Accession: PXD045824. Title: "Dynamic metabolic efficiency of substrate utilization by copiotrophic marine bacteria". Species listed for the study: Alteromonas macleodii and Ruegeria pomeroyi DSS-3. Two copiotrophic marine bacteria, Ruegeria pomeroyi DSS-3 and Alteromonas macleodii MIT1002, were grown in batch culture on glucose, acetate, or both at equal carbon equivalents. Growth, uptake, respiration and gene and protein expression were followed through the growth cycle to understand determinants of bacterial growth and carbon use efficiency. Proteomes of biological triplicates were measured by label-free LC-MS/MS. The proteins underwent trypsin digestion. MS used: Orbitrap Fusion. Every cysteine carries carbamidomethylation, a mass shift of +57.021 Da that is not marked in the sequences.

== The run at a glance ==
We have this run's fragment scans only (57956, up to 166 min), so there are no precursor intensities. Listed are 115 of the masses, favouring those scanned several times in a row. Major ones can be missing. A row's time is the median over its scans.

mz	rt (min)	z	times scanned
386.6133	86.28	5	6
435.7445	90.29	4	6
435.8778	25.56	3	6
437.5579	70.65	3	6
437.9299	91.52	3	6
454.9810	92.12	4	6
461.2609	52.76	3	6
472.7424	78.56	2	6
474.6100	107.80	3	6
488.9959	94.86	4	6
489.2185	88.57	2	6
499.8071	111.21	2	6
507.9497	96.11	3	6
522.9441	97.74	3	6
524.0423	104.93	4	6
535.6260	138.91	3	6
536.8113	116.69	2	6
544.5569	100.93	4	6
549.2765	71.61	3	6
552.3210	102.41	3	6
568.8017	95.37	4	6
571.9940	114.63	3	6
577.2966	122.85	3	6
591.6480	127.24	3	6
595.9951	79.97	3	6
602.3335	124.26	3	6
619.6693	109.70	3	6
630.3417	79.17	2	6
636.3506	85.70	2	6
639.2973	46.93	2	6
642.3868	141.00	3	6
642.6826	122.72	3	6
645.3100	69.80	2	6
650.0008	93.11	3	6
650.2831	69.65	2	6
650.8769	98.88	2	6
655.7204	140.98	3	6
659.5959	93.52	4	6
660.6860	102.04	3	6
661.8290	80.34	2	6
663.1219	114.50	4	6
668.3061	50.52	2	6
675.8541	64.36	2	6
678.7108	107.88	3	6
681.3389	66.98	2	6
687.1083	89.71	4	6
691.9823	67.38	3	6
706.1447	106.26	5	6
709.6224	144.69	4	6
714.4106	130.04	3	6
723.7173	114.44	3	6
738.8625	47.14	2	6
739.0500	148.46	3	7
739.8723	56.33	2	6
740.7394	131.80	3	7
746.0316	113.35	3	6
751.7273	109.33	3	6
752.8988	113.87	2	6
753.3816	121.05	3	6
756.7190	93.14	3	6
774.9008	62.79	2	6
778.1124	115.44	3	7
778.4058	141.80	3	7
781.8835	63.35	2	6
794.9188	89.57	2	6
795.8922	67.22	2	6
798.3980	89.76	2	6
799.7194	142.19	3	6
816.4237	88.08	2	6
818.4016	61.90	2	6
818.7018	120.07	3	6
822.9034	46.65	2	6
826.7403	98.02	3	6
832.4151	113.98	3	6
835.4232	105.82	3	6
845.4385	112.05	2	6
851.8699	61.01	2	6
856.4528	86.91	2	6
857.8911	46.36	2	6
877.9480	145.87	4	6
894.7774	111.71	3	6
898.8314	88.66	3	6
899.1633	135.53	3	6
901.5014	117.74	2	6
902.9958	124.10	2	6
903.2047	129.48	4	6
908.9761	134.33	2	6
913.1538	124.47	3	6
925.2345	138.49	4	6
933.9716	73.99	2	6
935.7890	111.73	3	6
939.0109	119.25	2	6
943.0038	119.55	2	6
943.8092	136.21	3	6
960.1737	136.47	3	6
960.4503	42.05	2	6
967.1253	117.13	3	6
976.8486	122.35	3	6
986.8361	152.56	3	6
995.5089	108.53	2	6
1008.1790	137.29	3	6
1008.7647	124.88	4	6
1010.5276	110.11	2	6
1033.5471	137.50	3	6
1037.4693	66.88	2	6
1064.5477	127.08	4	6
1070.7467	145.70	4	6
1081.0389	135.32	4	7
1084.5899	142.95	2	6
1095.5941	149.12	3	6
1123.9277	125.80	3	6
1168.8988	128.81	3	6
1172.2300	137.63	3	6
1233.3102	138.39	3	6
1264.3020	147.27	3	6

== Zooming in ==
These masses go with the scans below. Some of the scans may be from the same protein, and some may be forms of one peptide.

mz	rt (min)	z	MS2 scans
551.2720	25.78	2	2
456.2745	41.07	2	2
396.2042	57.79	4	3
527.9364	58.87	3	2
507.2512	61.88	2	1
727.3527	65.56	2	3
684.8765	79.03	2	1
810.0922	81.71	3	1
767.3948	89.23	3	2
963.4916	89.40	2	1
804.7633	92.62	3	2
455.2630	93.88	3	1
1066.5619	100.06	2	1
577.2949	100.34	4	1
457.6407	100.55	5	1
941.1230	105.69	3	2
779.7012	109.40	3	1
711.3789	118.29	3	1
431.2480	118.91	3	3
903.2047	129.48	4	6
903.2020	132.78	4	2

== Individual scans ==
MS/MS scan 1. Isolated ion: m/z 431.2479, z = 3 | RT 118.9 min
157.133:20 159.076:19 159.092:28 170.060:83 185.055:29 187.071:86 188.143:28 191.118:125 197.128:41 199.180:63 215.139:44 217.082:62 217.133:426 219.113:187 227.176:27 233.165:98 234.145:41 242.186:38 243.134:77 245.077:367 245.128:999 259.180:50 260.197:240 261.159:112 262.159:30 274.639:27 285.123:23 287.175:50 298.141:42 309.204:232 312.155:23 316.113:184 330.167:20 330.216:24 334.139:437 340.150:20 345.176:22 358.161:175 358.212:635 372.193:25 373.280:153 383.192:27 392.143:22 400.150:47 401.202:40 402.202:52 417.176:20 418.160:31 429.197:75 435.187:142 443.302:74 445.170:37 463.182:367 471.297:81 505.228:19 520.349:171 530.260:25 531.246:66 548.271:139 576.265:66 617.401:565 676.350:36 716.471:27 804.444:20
Peak identities:
191.118: a2
219.113: b2
242.186: y2-H2O
260.197: y2
309.204: y5++
316.113: internal-ADE
334.139: b3
340.150: internal-DEI-H2O
358.161: internal-DEI
358.212: internal-PFI
373.280: y3
429.197: internal-ADEI
435.187: a4
445.170: b4-H2O
463.182: b4
471.297: internal-PFII
520.349: y4
548.271: a5
576.265: b5
617.401: y5
716.471: y6
Interpretation: FADEIVPFIIK - confident, 99%
Protein: Acetyl-CoA acetyltransferase (phbA, Q5LXA8)

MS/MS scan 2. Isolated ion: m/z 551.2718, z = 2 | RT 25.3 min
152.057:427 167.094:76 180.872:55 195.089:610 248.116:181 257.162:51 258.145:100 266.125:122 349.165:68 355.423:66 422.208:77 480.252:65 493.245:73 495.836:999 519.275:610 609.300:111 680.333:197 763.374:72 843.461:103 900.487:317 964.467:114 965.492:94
Peak identities:
167.094: a2
195.089: b2
248.116: b3-H2O
257.162: y2-H2O
258.145: y2-NH3
266.125: b3
349.165: b4-H2O
422.208: y3
480.252: b5
493.245: y4
519.275: parent-CH4SO++
609.300: b6
680.333: b7
763.374: b8-CH4SO
843.461: y8-CH4SO
964.467: y9
Interpretation: HGATIEAM[+15.9949]QK - confident, 99%
Protein: Acetyl-CoA acetyltransferase (phbA, Q5LXA8)

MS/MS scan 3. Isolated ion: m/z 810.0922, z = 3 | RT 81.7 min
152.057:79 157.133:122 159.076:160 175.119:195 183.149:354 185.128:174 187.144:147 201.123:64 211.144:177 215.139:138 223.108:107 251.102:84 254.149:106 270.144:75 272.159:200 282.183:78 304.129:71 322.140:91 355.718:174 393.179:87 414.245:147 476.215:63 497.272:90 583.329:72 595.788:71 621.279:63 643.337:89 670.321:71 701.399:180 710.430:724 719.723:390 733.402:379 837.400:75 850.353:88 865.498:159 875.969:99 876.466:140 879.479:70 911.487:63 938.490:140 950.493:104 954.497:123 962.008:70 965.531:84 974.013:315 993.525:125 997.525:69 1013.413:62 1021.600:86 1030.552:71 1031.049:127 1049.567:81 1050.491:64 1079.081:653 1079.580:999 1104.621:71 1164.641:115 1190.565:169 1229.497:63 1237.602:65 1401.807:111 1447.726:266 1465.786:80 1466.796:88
Peak identities:
157.133: a2
185.128: b2
254.149: b3-H2O
272.159: b3
304.129: internal-ASY-H2O
322.140: internal-ASY
393.179: internal-ASYA
701.399: y14-CH4SO++
733.402: y14++
865.498: y8
875.969: y17++
876.466: y17++ M+1
879.479: y18-CH4SO++
911.487: y18++
962.008: y19++
965.531: y20-CH4SO++
997.525: y20++
1021.600: y10
1104.621: y11-CH4SO
1465.786: y14
1466.796: y14 M+1
Interpretation: IASYATAGLDPSIM[+15.9949]GVGPIHASRK - fairly confident, 90%
Protein: Acetyl-CoA acetyltransferase (phbA, Q5LXA8)

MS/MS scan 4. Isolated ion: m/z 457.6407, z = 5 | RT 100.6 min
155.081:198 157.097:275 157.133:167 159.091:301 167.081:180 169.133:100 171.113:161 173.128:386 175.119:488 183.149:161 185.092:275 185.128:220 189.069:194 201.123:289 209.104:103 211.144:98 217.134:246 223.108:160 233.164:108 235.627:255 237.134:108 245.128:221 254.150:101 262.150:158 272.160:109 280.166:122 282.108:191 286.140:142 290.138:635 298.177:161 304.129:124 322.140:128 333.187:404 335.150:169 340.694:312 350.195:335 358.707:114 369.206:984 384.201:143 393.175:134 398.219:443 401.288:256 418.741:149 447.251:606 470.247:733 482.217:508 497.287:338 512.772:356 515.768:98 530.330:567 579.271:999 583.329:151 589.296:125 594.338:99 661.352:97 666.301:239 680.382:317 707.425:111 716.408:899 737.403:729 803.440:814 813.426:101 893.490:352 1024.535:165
Against scan 3, this peptide measures about 144.09 Da lighter. The peaks in common include that scan's b2 and b3. Shifted by that mass, divided by the ion's charge: that scan's y14++ to 661.352 (y13++ here).
Peak identities:
157.133: a2
175.119: y1
185.128: b2
235.627: y4++
254.150: b3-H2O
262.150: y2
272.160: b3
280.166: internal-PSI-H2O
286.140: internal-GLD
298.177: internal-PSI
304.129: internal-ASY-H2O
322.140: internal-ASY
333.187: y3
340.694: y6++
369.206: y7++
393.175: internal-ASYA
418.741: y8++
447.251: y9++
470.247: y4
512.772: y10++
583.329: y5
589.296: b6-H2O
661.352: y13++
680.382: y6
737.403: y7
893.490: y9
1024.535: y10
Interpretation: IASYATAGLDPSIMGVGPIHASR - confident, 99%
Protein: Acetyl-CoA acetyltransferase (phbA, Q5LXA8)

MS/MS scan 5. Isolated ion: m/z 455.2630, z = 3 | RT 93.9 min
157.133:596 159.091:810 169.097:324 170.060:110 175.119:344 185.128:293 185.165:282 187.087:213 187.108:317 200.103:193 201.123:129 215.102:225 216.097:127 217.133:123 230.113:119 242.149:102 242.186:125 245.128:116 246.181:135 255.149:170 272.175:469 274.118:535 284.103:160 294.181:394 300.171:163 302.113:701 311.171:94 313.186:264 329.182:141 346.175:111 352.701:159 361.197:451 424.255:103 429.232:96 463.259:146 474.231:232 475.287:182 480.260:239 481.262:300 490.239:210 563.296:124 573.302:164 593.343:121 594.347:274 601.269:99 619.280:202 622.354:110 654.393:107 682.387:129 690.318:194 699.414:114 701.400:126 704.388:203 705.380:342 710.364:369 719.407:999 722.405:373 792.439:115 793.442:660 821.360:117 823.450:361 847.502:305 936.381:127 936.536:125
Peak identities:
175.119: y1
185.165: a2
563.296: y4
682.387: parent++
710.364: y5
823.450: y6
936.536: y7
Interpretation: VLNTLLFEMKR - fairly confident, 90%
Protein: Acetyl-CoA acetyltransferase (phbA, Q5LXA8)
Looks chimeric with: APIRDSLKDMAEEWR (4+, m/z 454.98): b2 169.097, y2 361.197, y3 490.239, y4 619.280, y5 690.318, y6 821.360, y7 936.381

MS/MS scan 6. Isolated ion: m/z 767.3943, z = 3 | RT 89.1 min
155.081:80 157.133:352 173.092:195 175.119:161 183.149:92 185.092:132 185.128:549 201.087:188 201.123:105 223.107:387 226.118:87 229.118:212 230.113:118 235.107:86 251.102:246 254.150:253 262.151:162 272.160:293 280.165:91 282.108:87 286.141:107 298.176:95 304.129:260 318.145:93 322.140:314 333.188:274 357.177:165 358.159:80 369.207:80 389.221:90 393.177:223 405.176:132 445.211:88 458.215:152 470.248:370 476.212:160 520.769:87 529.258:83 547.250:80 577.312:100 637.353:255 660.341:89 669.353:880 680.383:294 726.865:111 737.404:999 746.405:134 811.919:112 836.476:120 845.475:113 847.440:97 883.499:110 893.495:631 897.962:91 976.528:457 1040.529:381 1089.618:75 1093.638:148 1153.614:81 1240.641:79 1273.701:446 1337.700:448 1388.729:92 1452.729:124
Compared with scan 4, the neutral mass is about 15.99 Da heavier. Shared peaks include that scan's y1, y2, y3, y4, y6, y7, y7++ and y9. Moved by the same mass, divided by the ion's charge: that scan's y10 to 1040.529, y10++ to 520.769, y13++ to 669.353.
Peak identities:
155.081: internal-GP
157.133: a2
173.092: internal-AT
175.119: y1
185.092: internal-PS
185.128: b2
201.123: internal-SI
223.107: internal-SY-CO
229.118: internal-LD
230.113: internal-TAG
235.107: internal-YA
251.102: internal-SY
254.150: b3-H2O
262.151: y2
272.160: b3
280.165: internal-PSI-H2O
286.141: internal-GLD
298.176: internal-PSI
304.129: internal-ASY-H2O
318.145: internal-IM[+15.9949]G
322.140: internal-ASY
333.188: y3
357.177: internal-AGLD
369.207: y7++
393.177: internal-ASYA
445.211: internal-PSIM[+15.9949]
470.248: y4
520.769: y10++
577.312: y11++
637.353: y13-CH4SO++
660.341: b7-H2O
669.353: y13++
680.383: y6
726.865: y14++
737.404: y7
811.919: y16++
836.476: y8
847.440: y17++
893.495: y9
897.962: y18++
976.528: y10-CH4SO
1040.529: y10
1089.618: y11-CH4SO
1153.614: y11
1240.641: y12
1273.701: y13-CH4SO
1337.700: y13
1388.729: y14-CH4SO
1452.729: y14
Interpretation: IASYATAGLDPSIM[+15.9949]GVGPIHASR - confident, 99%
Protein: Acetyl-CoA acetyltransferase (phbA, Q5LXA8)

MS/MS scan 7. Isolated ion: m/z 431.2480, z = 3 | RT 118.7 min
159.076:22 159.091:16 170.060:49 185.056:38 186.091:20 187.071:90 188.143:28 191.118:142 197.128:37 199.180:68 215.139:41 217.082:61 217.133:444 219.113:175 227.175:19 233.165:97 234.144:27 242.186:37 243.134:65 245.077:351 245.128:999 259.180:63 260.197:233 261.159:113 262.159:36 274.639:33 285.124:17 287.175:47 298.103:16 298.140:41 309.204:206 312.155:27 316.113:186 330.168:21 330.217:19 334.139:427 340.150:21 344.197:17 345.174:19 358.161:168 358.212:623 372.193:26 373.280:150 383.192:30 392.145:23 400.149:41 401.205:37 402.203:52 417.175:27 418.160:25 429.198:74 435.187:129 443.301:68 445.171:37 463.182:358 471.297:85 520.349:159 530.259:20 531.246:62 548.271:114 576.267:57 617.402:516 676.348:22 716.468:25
Same precursor as scan 1 and at about the same time. Recurring here: scan 1's b4, b5, y2, y3, y4, y5, y5++ and y6.
Peak identities:
191.118: a2
219.113: b2
242.186: y2-H2O
260.197: y2
298.103: internal-ADE-H2O
309.204: y5++
316.113: internal-ADE
334.139: b3
340.150: internal-DEI-H2O
344.197: internal-VPF
358.161: internal-DEI
358.212: internal-PFI
373.280: y3
429.198: internal-ADEI
435.187: a4
445.171: b4-H2O
463.182: b4
471.297: internal-PFII
520.349: y4
548.271: a5
576.267: b5
617.402: y5
716.468: y6
Interpretation: FADEIVPFIIK - confident, 99%
Protein: Acetyl-CoA acetyltransferase (phbA, Q5LXA8)

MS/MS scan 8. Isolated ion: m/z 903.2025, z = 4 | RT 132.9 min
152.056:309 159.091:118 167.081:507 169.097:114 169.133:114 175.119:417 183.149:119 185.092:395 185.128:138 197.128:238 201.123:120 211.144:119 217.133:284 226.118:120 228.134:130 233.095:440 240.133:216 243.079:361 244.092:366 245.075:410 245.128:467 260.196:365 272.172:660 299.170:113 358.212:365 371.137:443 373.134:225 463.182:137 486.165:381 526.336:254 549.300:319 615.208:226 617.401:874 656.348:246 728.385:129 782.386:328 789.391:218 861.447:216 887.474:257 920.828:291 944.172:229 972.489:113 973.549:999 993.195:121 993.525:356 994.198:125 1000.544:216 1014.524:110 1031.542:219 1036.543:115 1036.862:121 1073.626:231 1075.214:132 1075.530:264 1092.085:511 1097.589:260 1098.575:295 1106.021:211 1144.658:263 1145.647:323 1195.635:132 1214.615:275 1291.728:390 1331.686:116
Peak identities:
233.095: a2
243.079: b2-H2O
260.196: y2
358.212: internal-PFI
371.137: b3-H2O
373.134: internal-QDE
463.182: internal-DEFA
486.165: b4-H2O
615.208: b5-H2O
617.401: y5
887.474: y25+++
944.172: y27+++
993.195: y28+++
993.525: y28+++ M+1
1073.626: y9
1144.658: y10
1291.728: y11
Interpretation: EMQDEFAVASQNKAEAAQNAGKFADEIVPFIIK - fairly confident, 90%
Protein: Acetyl-CoA acetyltransferase (phbA, Q5LXA8)

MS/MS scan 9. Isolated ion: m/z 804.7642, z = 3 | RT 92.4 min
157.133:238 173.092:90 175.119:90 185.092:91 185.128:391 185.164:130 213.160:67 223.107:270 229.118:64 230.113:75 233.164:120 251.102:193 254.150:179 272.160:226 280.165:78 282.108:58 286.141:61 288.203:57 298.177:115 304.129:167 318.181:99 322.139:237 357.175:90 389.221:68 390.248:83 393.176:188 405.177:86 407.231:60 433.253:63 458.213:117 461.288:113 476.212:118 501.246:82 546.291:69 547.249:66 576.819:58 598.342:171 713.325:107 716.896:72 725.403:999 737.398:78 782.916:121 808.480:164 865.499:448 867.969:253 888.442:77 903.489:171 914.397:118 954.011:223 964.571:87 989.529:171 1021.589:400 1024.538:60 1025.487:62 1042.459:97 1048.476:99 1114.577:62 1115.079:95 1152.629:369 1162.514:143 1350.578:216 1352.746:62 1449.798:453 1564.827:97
Relative to scan 3, the neutral mass is about 15.98 Da lighter. Recurring here: scan 3's b2, b3, y8 and y10. Moved by the same mass, divided by the ion's charge: scan 3's y14 to 1449.798, y14++ to 725.403, y17++ to 867.969, y18++ to 903.489, y19++ to 954.011.
Peak identities:
157.133: a2
173.092: internal-AT
185.092: internal-PS
185.128: b2
223.107: internal-SY-CO
229.118: internal-LD
230.113: internal-TAG
251.102: internal-SY
254.150: b3-H2O
272.160: b3
280.165: internal-PSI-H2O
286.141: internal-GLD
298.177: internal-PSI
304.129: internal-ASY-H2O
322.139: internal-ASY
357.175: internal-AGLD
390.248: y3
393.176: internal-ASYA
433.253: y8++
461.288: y4
576.819: y11++
598.342: y5
716.896: y14-NH3++
725.403: y14++
782.916: y15++
808.480: y7
865.499: y8
867.969: y17++
903.489: y18++
954.011: y19++
964.571: y9
989.529: y20++
1021.589: y10
1114.577: y22++
1115.079: y22++ M+1
1152.629: y11
1352.746: y13
1449.798: y14
1564.827: y15
Interpretation: IASYATAGLDPSIMGVGPIHASRK - confident, 99%
Protein: Acetyl-CoA acetyltransferase (phbA, Q5LXA8)
Looks chimeric with: LVSWKPNESITIQSNPDYYR (3+, m/z 804.07): y1 175.119, b2 213.160, y3 501.246, y5 713.325, y7 914.397, y8 1042.459

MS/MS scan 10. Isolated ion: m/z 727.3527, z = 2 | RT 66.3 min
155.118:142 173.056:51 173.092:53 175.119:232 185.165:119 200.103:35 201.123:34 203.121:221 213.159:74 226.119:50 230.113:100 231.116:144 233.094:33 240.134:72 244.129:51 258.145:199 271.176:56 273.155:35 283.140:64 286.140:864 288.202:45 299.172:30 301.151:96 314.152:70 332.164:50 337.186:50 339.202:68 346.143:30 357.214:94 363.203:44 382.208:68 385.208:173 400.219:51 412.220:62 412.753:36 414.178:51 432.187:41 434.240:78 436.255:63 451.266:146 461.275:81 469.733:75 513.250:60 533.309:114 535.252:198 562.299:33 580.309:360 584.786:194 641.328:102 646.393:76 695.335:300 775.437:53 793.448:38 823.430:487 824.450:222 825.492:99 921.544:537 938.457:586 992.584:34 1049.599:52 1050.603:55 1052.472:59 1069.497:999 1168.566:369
Peak identities:
173.056: b2
175.119: y1
185.165: internal-IV-CO
203.121: internal-VM-CO
213.159: internal-IV
231.116: internal-VM
244.129: internal-DK
258.145: a3
271.176: y2-NH3
286.140: b3
288.202: y2
346.143: internal-VMD
357.214: a4
385.208: b4
412.220: y6++
434.240: y3-NH3
451.266: y3
469.733: y7++
535.252: y8++
562.299: y4-H2O
580.309: y4
584.786: y9++
641.328: y10++
695.335: y5
823.430: y6
938.457: y7
1052.472: y8-NH3
1069.497: y8
1168.566: y9
Interpretation: GDIVMDKDEYIR - confident, 99%
Protein: Acetyl-CoA acetyltransferase (phbA, Q5LXA8)

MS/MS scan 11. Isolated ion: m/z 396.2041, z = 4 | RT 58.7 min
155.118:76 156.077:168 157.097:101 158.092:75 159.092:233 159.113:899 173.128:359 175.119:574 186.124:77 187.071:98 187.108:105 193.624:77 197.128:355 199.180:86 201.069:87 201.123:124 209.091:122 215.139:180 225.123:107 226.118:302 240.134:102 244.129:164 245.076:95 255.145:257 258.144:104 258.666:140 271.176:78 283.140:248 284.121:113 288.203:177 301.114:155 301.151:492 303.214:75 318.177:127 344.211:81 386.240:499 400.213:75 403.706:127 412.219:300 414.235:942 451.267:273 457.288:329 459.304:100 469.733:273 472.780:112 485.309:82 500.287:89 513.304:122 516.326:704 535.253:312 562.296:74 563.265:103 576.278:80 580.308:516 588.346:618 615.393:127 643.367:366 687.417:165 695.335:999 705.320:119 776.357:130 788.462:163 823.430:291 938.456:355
Relative to scan 10, the neutral mass is about 128.10 Da heavier. The peaks in common include that scan's y3, y4, y5, y6, y6++, y7, y7++ and y8++. Shifted by that mass: scan 10's b2 to 301.151 (b3 here), b3 to 414.235 (b4 here), b4 to 513.304 (b5 here).
Peak identities:
158.092: y1-NH3
175.119: y1
186.124: b2
245.076: internal-DE
271.176: y2-NH3
283.140: b3-H2O
284.121: b3-NH3
288.203: y2
301.151: b3
386.240: a4
403.706: y6-NH3++
412.219: y6++
414.235: b4
451.267: y3
469.733: y7++
485.309: a5
513.304: b5
535.253: y8++
562.296: y4-H2O
576.278: y9-NH3++
580.308: y4
695.335: y5
823.430: y6
938.456: y7
Interpretation: KGDIVMDKDEYIR - confident, 99%
Protein: Acetyl-CoA acetyltransferase (phbA, Q5LXA8)
Looks chimeric with: SVGGDKFAEAVGGVKR (4+, m/z 394.97): b2 187.108, b3 244.129, y2 303.214, y4 459.304, y5 516.326, y6 615.393

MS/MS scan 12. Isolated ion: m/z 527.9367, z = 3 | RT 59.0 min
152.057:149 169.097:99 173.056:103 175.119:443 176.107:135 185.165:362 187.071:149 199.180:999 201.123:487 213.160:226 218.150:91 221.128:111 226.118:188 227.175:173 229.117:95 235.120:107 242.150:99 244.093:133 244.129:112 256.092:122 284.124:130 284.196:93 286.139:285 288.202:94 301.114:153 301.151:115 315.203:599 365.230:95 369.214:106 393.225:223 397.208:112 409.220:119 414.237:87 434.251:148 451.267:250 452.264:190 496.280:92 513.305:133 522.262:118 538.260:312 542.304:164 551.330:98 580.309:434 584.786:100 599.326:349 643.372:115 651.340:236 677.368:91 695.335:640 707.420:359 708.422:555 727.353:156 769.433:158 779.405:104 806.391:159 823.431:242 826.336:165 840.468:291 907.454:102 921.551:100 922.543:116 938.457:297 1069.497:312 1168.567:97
The same neutral mass as scan 11, in a different charge state and at about the same time. The peaks in common include scan 11's b5, y1, y2, y3, y4, y5, y6 and y7.
Peak identities:
169.097: b2-NH3
175.119: y1
284.124: b3-NH3
286.139: internal-GDI
288.202: y2
301.151: b3
397.208: b4-NH3
414.237: b4
451.267: y3
496.280: b5-NH3
513.305: b5
522.262: parent-NH3+++
580.309: y4
584.786: y9++
695.335: y5
727.353: y12++
823.431: y6
938.457: y7
1069.497: y8
1168.567: y9
Interpretation: KGDIVMDKDEYIR - confident, 99%
Protein: Acetyl-CoA acetyltransferase (phbA, Q5LXA8)

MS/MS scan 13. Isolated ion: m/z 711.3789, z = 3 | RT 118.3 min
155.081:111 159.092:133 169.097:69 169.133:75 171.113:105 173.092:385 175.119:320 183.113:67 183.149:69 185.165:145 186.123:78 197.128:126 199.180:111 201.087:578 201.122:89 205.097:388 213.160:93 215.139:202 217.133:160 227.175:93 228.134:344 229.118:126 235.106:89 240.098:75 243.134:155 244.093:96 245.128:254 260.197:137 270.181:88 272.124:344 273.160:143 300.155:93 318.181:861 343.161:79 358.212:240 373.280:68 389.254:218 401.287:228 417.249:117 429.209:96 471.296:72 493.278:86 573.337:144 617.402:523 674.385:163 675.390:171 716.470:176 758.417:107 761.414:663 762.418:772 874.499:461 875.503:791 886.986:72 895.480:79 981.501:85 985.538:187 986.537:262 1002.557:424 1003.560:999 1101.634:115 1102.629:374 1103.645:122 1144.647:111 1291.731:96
Compared with scan 7, this peptide measures about 840.39 Da heavier. Recurring here: that scan's y2, y3, y5 and y6.
Peak identities:
173.092: a2
201.087: b2
260.197: y2
272.124: b3
343.161: b4
373.280: y3
617.402: y5
716.470: y6
886.986: y16-NH3++
1291.731: y11
Interpretation: AEAAQNAGKFADEIVPFIIK - fairly confident, 90%
Protein: Acetyl-CoA acetyltransferase (phbA, Q5LXA8)
Looks chimeric with: FGLVQLSTGDLLR (2+, m/z 709.90): y1 175.119, b2 205.097, b3 318.181, y3 401.287, b4 417.249, y5 573.337, y6 674.385, y7 761.414, y8 874.499, y9 1002.557

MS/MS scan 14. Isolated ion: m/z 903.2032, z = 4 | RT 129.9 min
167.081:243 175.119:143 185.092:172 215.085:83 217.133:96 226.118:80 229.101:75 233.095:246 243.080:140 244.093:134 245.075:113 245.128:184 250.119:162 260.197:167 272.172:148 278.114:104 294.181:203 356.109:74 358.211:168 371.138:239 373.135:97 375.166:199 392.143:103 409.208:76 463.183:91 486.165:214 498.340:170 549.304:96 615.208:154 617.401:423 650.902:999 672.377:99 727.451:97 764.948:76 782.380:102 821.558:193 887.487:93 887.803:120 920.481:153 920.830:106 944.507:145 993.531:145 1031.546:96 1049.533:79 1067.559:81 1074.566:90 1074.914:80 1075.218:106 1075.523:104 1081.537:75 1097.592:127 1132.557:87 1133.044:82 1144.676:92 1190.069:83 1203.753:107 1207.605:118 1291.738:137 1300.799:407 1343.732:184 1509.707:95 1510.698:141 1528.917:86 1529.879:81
Same precursor as scan 8, but 3 min earlier. The peaks in common include scan 8's y2, y5, y10, y11 and y25+++.
Peak identities:
233.095: a2
243.080: b2-H2O
260.197: y2
371.138: b3-H2O
373.135: internal-QDE
463.183: internal-DEFA
486.165: b4-H2O
615.208: b5-H2O
617.401: y5
887.487: y25+++
920.481: y26+++
1074.566: y30+++
1144.676: y10
1291.738: y11
1529.879: y14-H2O
Interpretation: EMQDEFAVASQNKAEAAQNAGKFADEIVPFIIK - tentative, 60%
Protein: Acetyl-CoA acetyltransferase (phbA, Q5LXA8), if the peptide is right

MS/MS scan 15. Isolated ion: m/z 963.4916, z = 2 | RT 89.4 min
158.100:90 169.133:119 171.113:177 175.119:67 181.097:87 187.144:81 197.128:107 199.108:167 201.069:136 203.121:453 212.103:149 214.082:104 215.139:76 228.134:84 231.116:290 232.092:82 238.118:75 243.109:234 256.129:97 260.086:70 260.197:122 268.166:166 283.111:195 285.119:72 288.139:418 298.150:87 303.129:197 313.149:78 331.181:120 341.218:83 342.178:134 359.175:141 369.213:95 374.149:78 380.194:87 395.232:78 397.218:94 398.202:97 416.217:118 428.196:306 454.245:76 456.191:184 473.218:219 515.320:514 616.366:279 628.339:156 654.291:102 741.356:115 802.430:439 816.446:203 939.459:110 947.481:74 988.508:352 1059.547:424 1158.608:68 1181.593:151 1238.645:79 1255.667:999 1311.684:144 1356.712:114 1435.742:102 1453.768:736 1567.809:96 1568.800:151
Peak identities:
169.133: internal-PV-CO
171.113: internal-VA
181.097: internal-PT-H2O
197.128: internal-PV
199.108: internal-PT
203.121: a2
212.103: internal-NP
228.134: internal-VGA
231.116: b2
238.118: internal-PSA-H2O
243.109: internal-GAN
256.129: internal-PSA
260.197: y2
268.166: internal-PVA
288.139: b3
313.149: internal-NPT
331.181: a4
342.178: internal-VGAN
359.175: b4
369.213: internal-TPVA
454.245: internal-PVAW
456.191: b5-NH3
473.218: b5
515.320: y5
616.366: y6
628.339: y12++
654.291: b7-NH3
802.430: y8
988.508: y9
1059.547: y10
1158.608: y11
1238.645: y12-NH3
1255.667: y12
1356.712: y13
1453.768: y14
1567.809: y15
1568.800: y15 M+1
Interpretation: MVGANPTPVAWGETPSAIK - confident, 99%
Protein: Dihydroxypropanesulfonate (DHPS) TRAP transporter (hpsK, Q5LVV4)
Looks chimeric with: SSGALVGLYQDGKTEMAPHMPTSEAALK (3+, m/z 963.81): b3 232.092, b4 303.129, b5 416.217, y8 816.446, y9 947.481, y11 1181.593

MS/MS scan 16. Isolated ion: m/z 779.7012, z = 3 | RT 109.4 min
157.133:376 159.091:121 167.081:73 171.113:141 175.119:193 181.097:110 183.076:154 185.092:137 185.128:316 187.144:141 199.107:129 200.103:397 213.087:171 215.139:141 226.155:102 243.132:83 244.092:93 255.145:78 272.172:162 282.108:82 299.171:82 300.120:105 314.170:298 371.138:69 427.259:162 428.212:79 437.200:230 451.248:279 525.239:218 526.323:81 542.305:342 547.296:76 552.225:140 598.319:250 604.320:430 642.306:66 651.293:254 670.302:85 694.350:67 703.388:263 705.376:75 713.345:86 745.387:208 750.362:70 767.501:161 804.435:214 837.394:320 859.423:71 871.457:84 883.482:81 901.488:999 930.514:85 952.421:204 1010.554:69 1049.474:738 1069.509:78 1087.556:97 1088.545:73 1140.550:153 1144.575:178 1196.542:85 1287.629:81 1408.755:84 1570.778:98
Peak identities:
175.119: y1
183.076: b2-NH3
200.103: b2
282.108: internal-PDS-H2O
299.171: b3
300.120: internal-PDS
428.212: b4
437.200: y3
525.239: y9++
552.225: y4
598.319: internal-PKSDVA
651.293: y5
750.362: y6
837.394: y7
952.421: y8
1049.474: y9
1069.509: b10
1140.550: b11
1196.542: y10
1287.629: b12
Interpretation: AQVEDPKSDVAFPDSVVDMMR at M+1 - fairly confident, 90%
Protein: Pyruvate carboxylase (pyc, Q5LU87)
Looks chimeric with: AIEIVKLPESLGGEPTVGFQPR (3+, m/z 779.76): b2 185.128, y2 272.172, b3 314.170, b5 526.323, y4 547.296, y5 604.320, y6 703.388, b7 767.501, y7 804.435, y8 901.488, y10 1087.556, y11 1144.575, y15 1570.778

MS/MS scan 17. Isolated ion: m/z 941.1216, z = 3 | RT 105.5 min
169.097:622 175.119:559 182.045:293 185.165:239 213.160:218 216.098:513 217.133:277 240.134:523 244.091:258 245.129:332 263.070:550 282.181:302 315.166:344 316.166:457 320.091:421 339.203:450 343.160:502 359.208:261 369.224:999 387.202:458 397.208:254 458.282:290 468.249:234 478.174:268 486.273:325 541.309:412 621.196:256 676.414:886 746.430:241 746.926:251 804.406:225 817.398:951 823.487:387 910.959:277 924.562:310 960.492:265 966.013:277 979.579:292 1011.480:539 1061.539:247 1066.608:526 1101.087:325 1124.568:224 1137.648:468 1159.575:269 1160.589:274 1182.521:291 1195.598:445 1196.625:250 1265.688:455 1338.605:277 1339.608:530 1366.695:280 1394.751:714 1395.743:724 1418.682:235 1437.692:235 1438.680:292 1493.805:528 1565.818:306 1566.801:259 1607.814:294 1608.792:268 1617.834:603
Peak identities:
175.119: y1
216.098: internal-GAS
263.070: b2
282.181: internal-PAI
320.091: b3
339.203: internal-PIGA
397.208: internal-DPAI
621.196: b5
804.406: y17++
817.398: y8
910.959: y19++
960.492: y20++
1011.480: y10
1101.087: y23++
1124.568: y11
1195.598: y12
1607.814: y17
Interpretation: DM[+15.9949]GWDPAIVNVNGGAIAIGHPIGASGCR - fairly confident, 90%
Protein: Acetyl-CoA acetyltransferase (phbA, Q5LXA8)

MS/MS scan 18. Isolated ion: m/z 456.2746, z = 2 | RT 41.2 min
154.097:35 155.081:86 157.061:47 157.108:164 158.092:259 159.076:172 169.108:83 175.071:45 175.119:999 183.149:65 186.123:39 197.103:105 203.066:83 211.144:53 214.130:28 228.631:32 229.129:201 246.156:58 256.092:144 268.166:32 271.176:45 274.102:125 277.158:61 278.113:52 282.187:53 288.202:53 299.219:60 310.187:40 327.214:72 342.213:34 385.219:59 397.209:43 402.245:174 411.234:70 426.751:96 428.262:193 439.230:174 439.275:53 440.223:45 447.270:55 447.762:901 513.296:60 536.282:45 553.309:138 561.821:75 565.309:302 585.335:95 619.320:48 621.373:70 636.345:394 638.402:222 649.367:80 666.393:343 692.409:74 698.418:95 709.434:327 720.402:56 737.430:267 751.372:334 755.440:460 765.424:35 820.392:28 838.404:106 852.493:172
Peak identities:
157.108: y1-H2O
158.092: y1-NH3
175.119: y1
183.149: internal-PL-CO
197.103: b2-NH3
211.144: internal-PL
214.130: b2
228.631: b4++
229.129: y2-NH3
246.156: y2
277.158: b5++
299.219: a3
310.187: b3-NH3
327.214: b3
342.213: y3-NH3
397.209: internal-GIEP
439.230: b4-NH3
447.270: parent-H2O++
447.762: parent-NH3++
536.282: b5-NH3
553.309: b5
585.335: y5
638.402: a6
649.367: b6-NH3
666.393: b6
698.418: y6
709.434: a7
720.402: b7-NH3
737.430: b7
755.440: y7
Interpretation: RGIEPLAR - confident, 99%
Protein: Acetyl-CoA acetyltransferase (phbA, Q5LXA8)
Looks chimeric with: ASDAYNLR (2+, m/z 455.23): b2 159.076, b3 274.102, y2 288.202, y3 402.245, y4 565.309, y5 636.345, y6 751.372, y7 838.404

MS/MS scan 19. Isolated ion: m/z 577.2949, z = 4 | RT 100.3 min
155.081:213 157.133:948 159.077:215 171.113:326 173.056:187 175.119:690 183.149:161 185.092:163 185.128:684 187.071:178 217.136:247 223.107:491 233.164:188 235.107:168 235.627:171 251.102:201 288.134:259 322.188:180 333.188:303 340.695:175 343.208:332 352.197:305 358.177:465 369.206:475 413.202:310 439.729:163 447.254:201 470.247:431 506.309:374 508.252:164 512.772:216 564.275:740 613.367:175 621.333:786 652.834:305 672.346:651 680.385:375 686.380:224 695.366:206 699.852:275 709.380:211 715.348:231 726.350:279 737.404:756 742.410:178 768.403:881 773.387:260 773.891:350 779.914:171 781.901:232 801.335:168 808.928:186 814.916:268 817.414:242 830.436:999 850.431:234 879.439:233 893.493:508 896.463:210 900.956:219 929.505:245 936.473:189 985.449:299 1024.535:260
Relative to scan 4, this peptide measures about 21.98 Da heavier. The peaks in common include scan 4's y6, y6++, y7, y7++, y9, y9++, y10 and y10++.
Peak identities:
155.081: internal-GP
157.133: a2
159.077: internal-AS
171.113: internal-GL
175.119: y1
185.092: internal-PS
185.128: b2
223.107: internal-SY-CO
235.107: internal-YA
235.627: y4++
251.102: internal-SY
322.188: internal-IHA
333.188: y3
340.695: y6++
369.206: y7++
447.254: y9++
470.247: y4
512.772: y10++
680.385: y6
737.404: y7
814.916: y16++
830.436: b9-H2O
850.431: y17++
893.493: y9
900.956: y18++
936.473: y19++
1024.535: y10
Interpretation: IASYATAGLDPSIMGVGPIHASR + a sodium ion in place of a proton (+21.982 Da) (site open) - fairly confident, 90%
Protein: Acetyl-CoA acetyltransferase (phbA, Q5LXA8)

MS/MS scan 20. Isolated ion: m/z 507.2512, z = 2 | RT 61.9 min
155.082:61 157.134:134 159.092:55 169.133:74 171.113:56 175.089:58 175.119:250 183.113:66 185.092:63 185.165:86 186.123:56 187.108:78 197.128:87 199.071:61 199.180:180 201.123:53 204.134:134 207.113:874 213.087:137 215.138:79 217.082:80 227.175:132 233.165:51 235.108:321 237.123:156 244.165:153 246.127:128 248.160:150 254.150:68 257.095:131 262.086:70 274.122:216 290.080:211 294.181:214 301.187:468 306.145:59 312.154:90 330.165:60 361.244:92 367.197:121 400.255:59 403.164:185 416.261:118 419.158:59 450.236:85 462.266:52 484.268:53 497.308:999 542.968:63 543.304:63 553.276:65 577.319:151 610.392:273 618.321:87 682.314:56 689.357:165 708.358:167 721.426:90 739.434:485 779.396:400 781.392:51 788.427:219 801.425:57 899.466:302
Peak identities:
207.113: a2
235.108: b2
248.160: y2
306.145: b3
312.154: internal-SEL-H2O
330.165: internal-SEL
361.244: y3
419.158: internal-AMSE
577.319: y5
708.358: y6
779.396: y7
Interpretation: AYAMSELTK - confident, 99%
Protein: Dihydroxypropanesulfonate (DHPS) TRAP transporter (hpsK, Q5LVV4)
Looks chimeric with: LCEIPVGPK (2+, m/z 506.78): y2 244.165, b2 274.122, y3 301.187, y4 400.255, b3 403.164, y5 497.308, y6 610.392, y7 739.434, y8 899.466

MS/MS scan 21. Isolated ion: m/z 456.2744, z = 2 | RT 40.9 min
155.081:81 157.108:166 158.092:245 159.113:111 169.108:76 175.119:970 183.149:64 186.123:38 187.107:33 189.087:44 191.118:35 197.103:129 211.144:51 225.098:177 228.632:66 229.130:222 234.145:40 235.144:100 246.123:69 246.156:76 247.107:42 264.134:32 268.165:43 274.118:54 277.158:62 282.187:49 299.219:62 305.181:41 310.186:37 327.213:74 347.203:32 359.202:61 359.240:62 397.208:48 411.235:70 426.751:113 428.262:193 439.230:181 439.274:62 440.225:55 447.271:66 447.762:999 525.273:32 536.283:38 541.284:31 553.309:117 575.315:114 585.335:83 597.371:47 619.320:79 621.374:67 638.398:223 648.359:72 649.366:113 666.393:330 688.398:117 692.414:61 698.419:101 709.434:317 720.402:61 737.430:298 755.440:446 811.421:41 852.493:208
Same precursor as scan 18 and at about the same time. Shared peaks include that scan's b5++, b6, b7, y1, y2, y5, y6 and y7.
Peak identities:
157.108: y1-H2O
158.092: y1-NH3
175.119: y1
183.149: internal-PL-CO
197.103: b2-NH3
211.144: internal-PL
228.632: b4++
229.130: y2-NH3
246.156: y2
277.158: b5++
299.219: a3
310.186: b3-NH3
327.213: b3
359.240: y3
397.208: internal-GIEP
439.230: b4-NH3
447.271: parent-H2O++
447.762: parent-NH3++
536.283: b5-NH3
553.309: b5
585.335: y5
638.398: a6
649.366: b6-NH3
666.393: b6
698.419: y6
709.434: a7
720.402: b7-NH3
737.430: b7
755.440: y7
Interpretation: RGIEPLAR - confident, 99%
Protein: Acetyl-CoA acetyltransferase (phbA, Q5LXA8)

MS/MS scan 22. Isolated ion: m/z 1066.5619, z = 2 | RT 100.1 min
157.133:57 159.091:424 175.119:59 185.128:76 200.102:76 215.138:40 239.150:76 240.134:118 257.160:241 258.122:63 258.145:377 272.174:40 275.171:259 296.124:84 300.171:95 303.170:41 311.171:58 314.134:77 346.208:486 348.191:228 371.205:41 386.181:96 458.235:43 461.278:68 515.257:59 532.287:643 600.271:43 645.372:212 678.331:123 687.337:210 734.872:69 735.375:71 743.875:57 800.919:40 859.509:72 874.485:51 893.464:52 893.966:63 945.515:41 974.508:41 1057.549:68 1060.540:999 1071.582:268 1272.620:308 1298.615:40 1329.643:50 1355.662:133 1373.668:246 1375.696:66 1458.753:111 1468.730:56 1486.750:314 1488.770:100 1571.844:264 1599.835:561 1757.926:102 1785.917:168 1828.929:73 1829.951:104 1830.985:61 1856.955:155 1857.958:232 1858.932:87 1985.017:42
Peak identities: nothing assigned
Interpretation: none found

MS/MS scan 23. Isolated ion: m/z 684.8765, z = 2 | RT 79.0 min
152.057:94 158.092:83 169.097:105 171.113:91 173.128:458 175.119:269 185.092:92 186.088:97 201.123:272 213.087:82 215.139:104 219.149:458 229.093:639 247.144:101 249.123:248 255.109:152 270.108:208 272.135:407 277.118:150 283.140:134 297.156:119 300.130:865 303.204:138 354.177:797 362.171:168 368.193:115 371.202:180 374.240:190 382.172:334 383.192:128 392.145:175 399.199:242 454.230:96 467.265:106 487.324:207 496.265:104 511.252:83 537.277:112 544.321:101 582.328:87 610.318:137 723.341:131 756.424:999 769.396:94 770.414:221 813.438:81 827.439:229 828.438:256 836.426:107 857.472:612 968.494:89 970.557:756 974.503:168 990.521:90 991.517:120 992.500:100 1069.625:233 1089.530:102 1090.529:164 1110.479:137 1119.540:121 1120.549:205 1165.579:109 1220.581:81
Peak identities:
229.093: b3
270.108: internal-PGD
272.135: a4
300.130: b4
303.204: y3
371.202: a5
374.240: y4
382.172: b5-NH3
383.192: internal-PGDL
399.199: b5
454.230: internal-PGDLA
487.324: y5
511.252: internal-PGDLAG
756.424: y8
857.472: y9
970.557: y10
1069.625: y11
Interpretation: GGNAVITPGDLAGVK - confident, 99%
Protein: Dihydroxypropanesulfonate (DHPS) TRAP transporter (hpsK, Q5LVV4)

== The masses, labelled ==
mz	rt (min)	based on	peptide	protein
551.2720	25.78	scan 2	HGATIEAM[+15.9949]QK	phbA
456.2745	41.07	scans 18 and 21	RGIEPLAR	phbA
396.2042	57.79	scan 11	KGDIVMDKDEYIR	phbA
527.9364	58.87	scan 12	KGDIVMDKDEYIR	phbA
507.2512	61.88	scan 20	AYAMSELTK	hpsK
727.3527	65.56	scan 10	GDIVMDKDEYIR	phbA
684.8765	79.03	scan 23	GGNAVITPGDLAGVK	hpsK
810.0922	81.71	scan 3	IASYATAGLDPSIM[+15.9949]GVGPIHASRK	phbA
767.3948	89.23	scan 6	IASYATAGLDPSIM[+15.9949]GVGPIHASR	phbA
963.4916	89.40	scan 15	MVGANPTPVAWGETPSAIK	hpsK
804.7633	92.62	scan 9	IASYATAGLDPSIMGVGPIHASRK	phbA
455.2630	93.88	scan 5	VLNTLLFEMKR	phbA
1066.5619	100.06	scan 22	unlabelled	-
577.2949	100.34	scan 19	IASYATAGLDPSIMGVGPIHASR plus a sodium ion in place of a proton (+21.982 Da), site not determined	phbA
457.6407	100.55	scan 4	IASYATAGLDPSIMGVGPIHASR	phbA
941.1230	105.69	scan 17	DM[+15.9949]GWDPAIVNVNGGAIAIGHPIGASGCR	phbA
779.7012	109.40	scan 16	AQVEDPKSDVAFPDSVVDMMR at M+1	pyc
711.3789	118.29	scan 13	AEAAQNAGKFADEIVPFIIK	phbA
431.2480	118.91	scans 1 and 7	FADEIVPFIIK	phbA
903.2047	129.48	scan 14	EMQDEFAVASQNKAEAAQNAGKFADEIVPFIIK (uncertain)	phbA, if the peptide is right
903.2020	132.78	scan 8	EMQDEFAVASQNKAEAAQNAGKFADEIVPFIIK	phbA

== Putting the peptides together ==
- Scans 1, 2, 3, 4, 5, 6, 7, 8, 9, 10, 11, 12, 13, 17, 18, 19 and 21: 11 peptides of Acetyl-CoA acetyltransferase (phbA, Q5LXA8). These scans cover residues 172-204, 207-229, 266-297 and 328-366 of its 391 residues. Scan 14 may belong here too.
- Scans 15, 20 and 23: 3 peptides of Dihydroxypropanesulfonate (DHPS) TRAP transporter (hpsK, Q5LVV4). These scans cover residues 191-205, 220-238 and 314-322 of its 381 residues.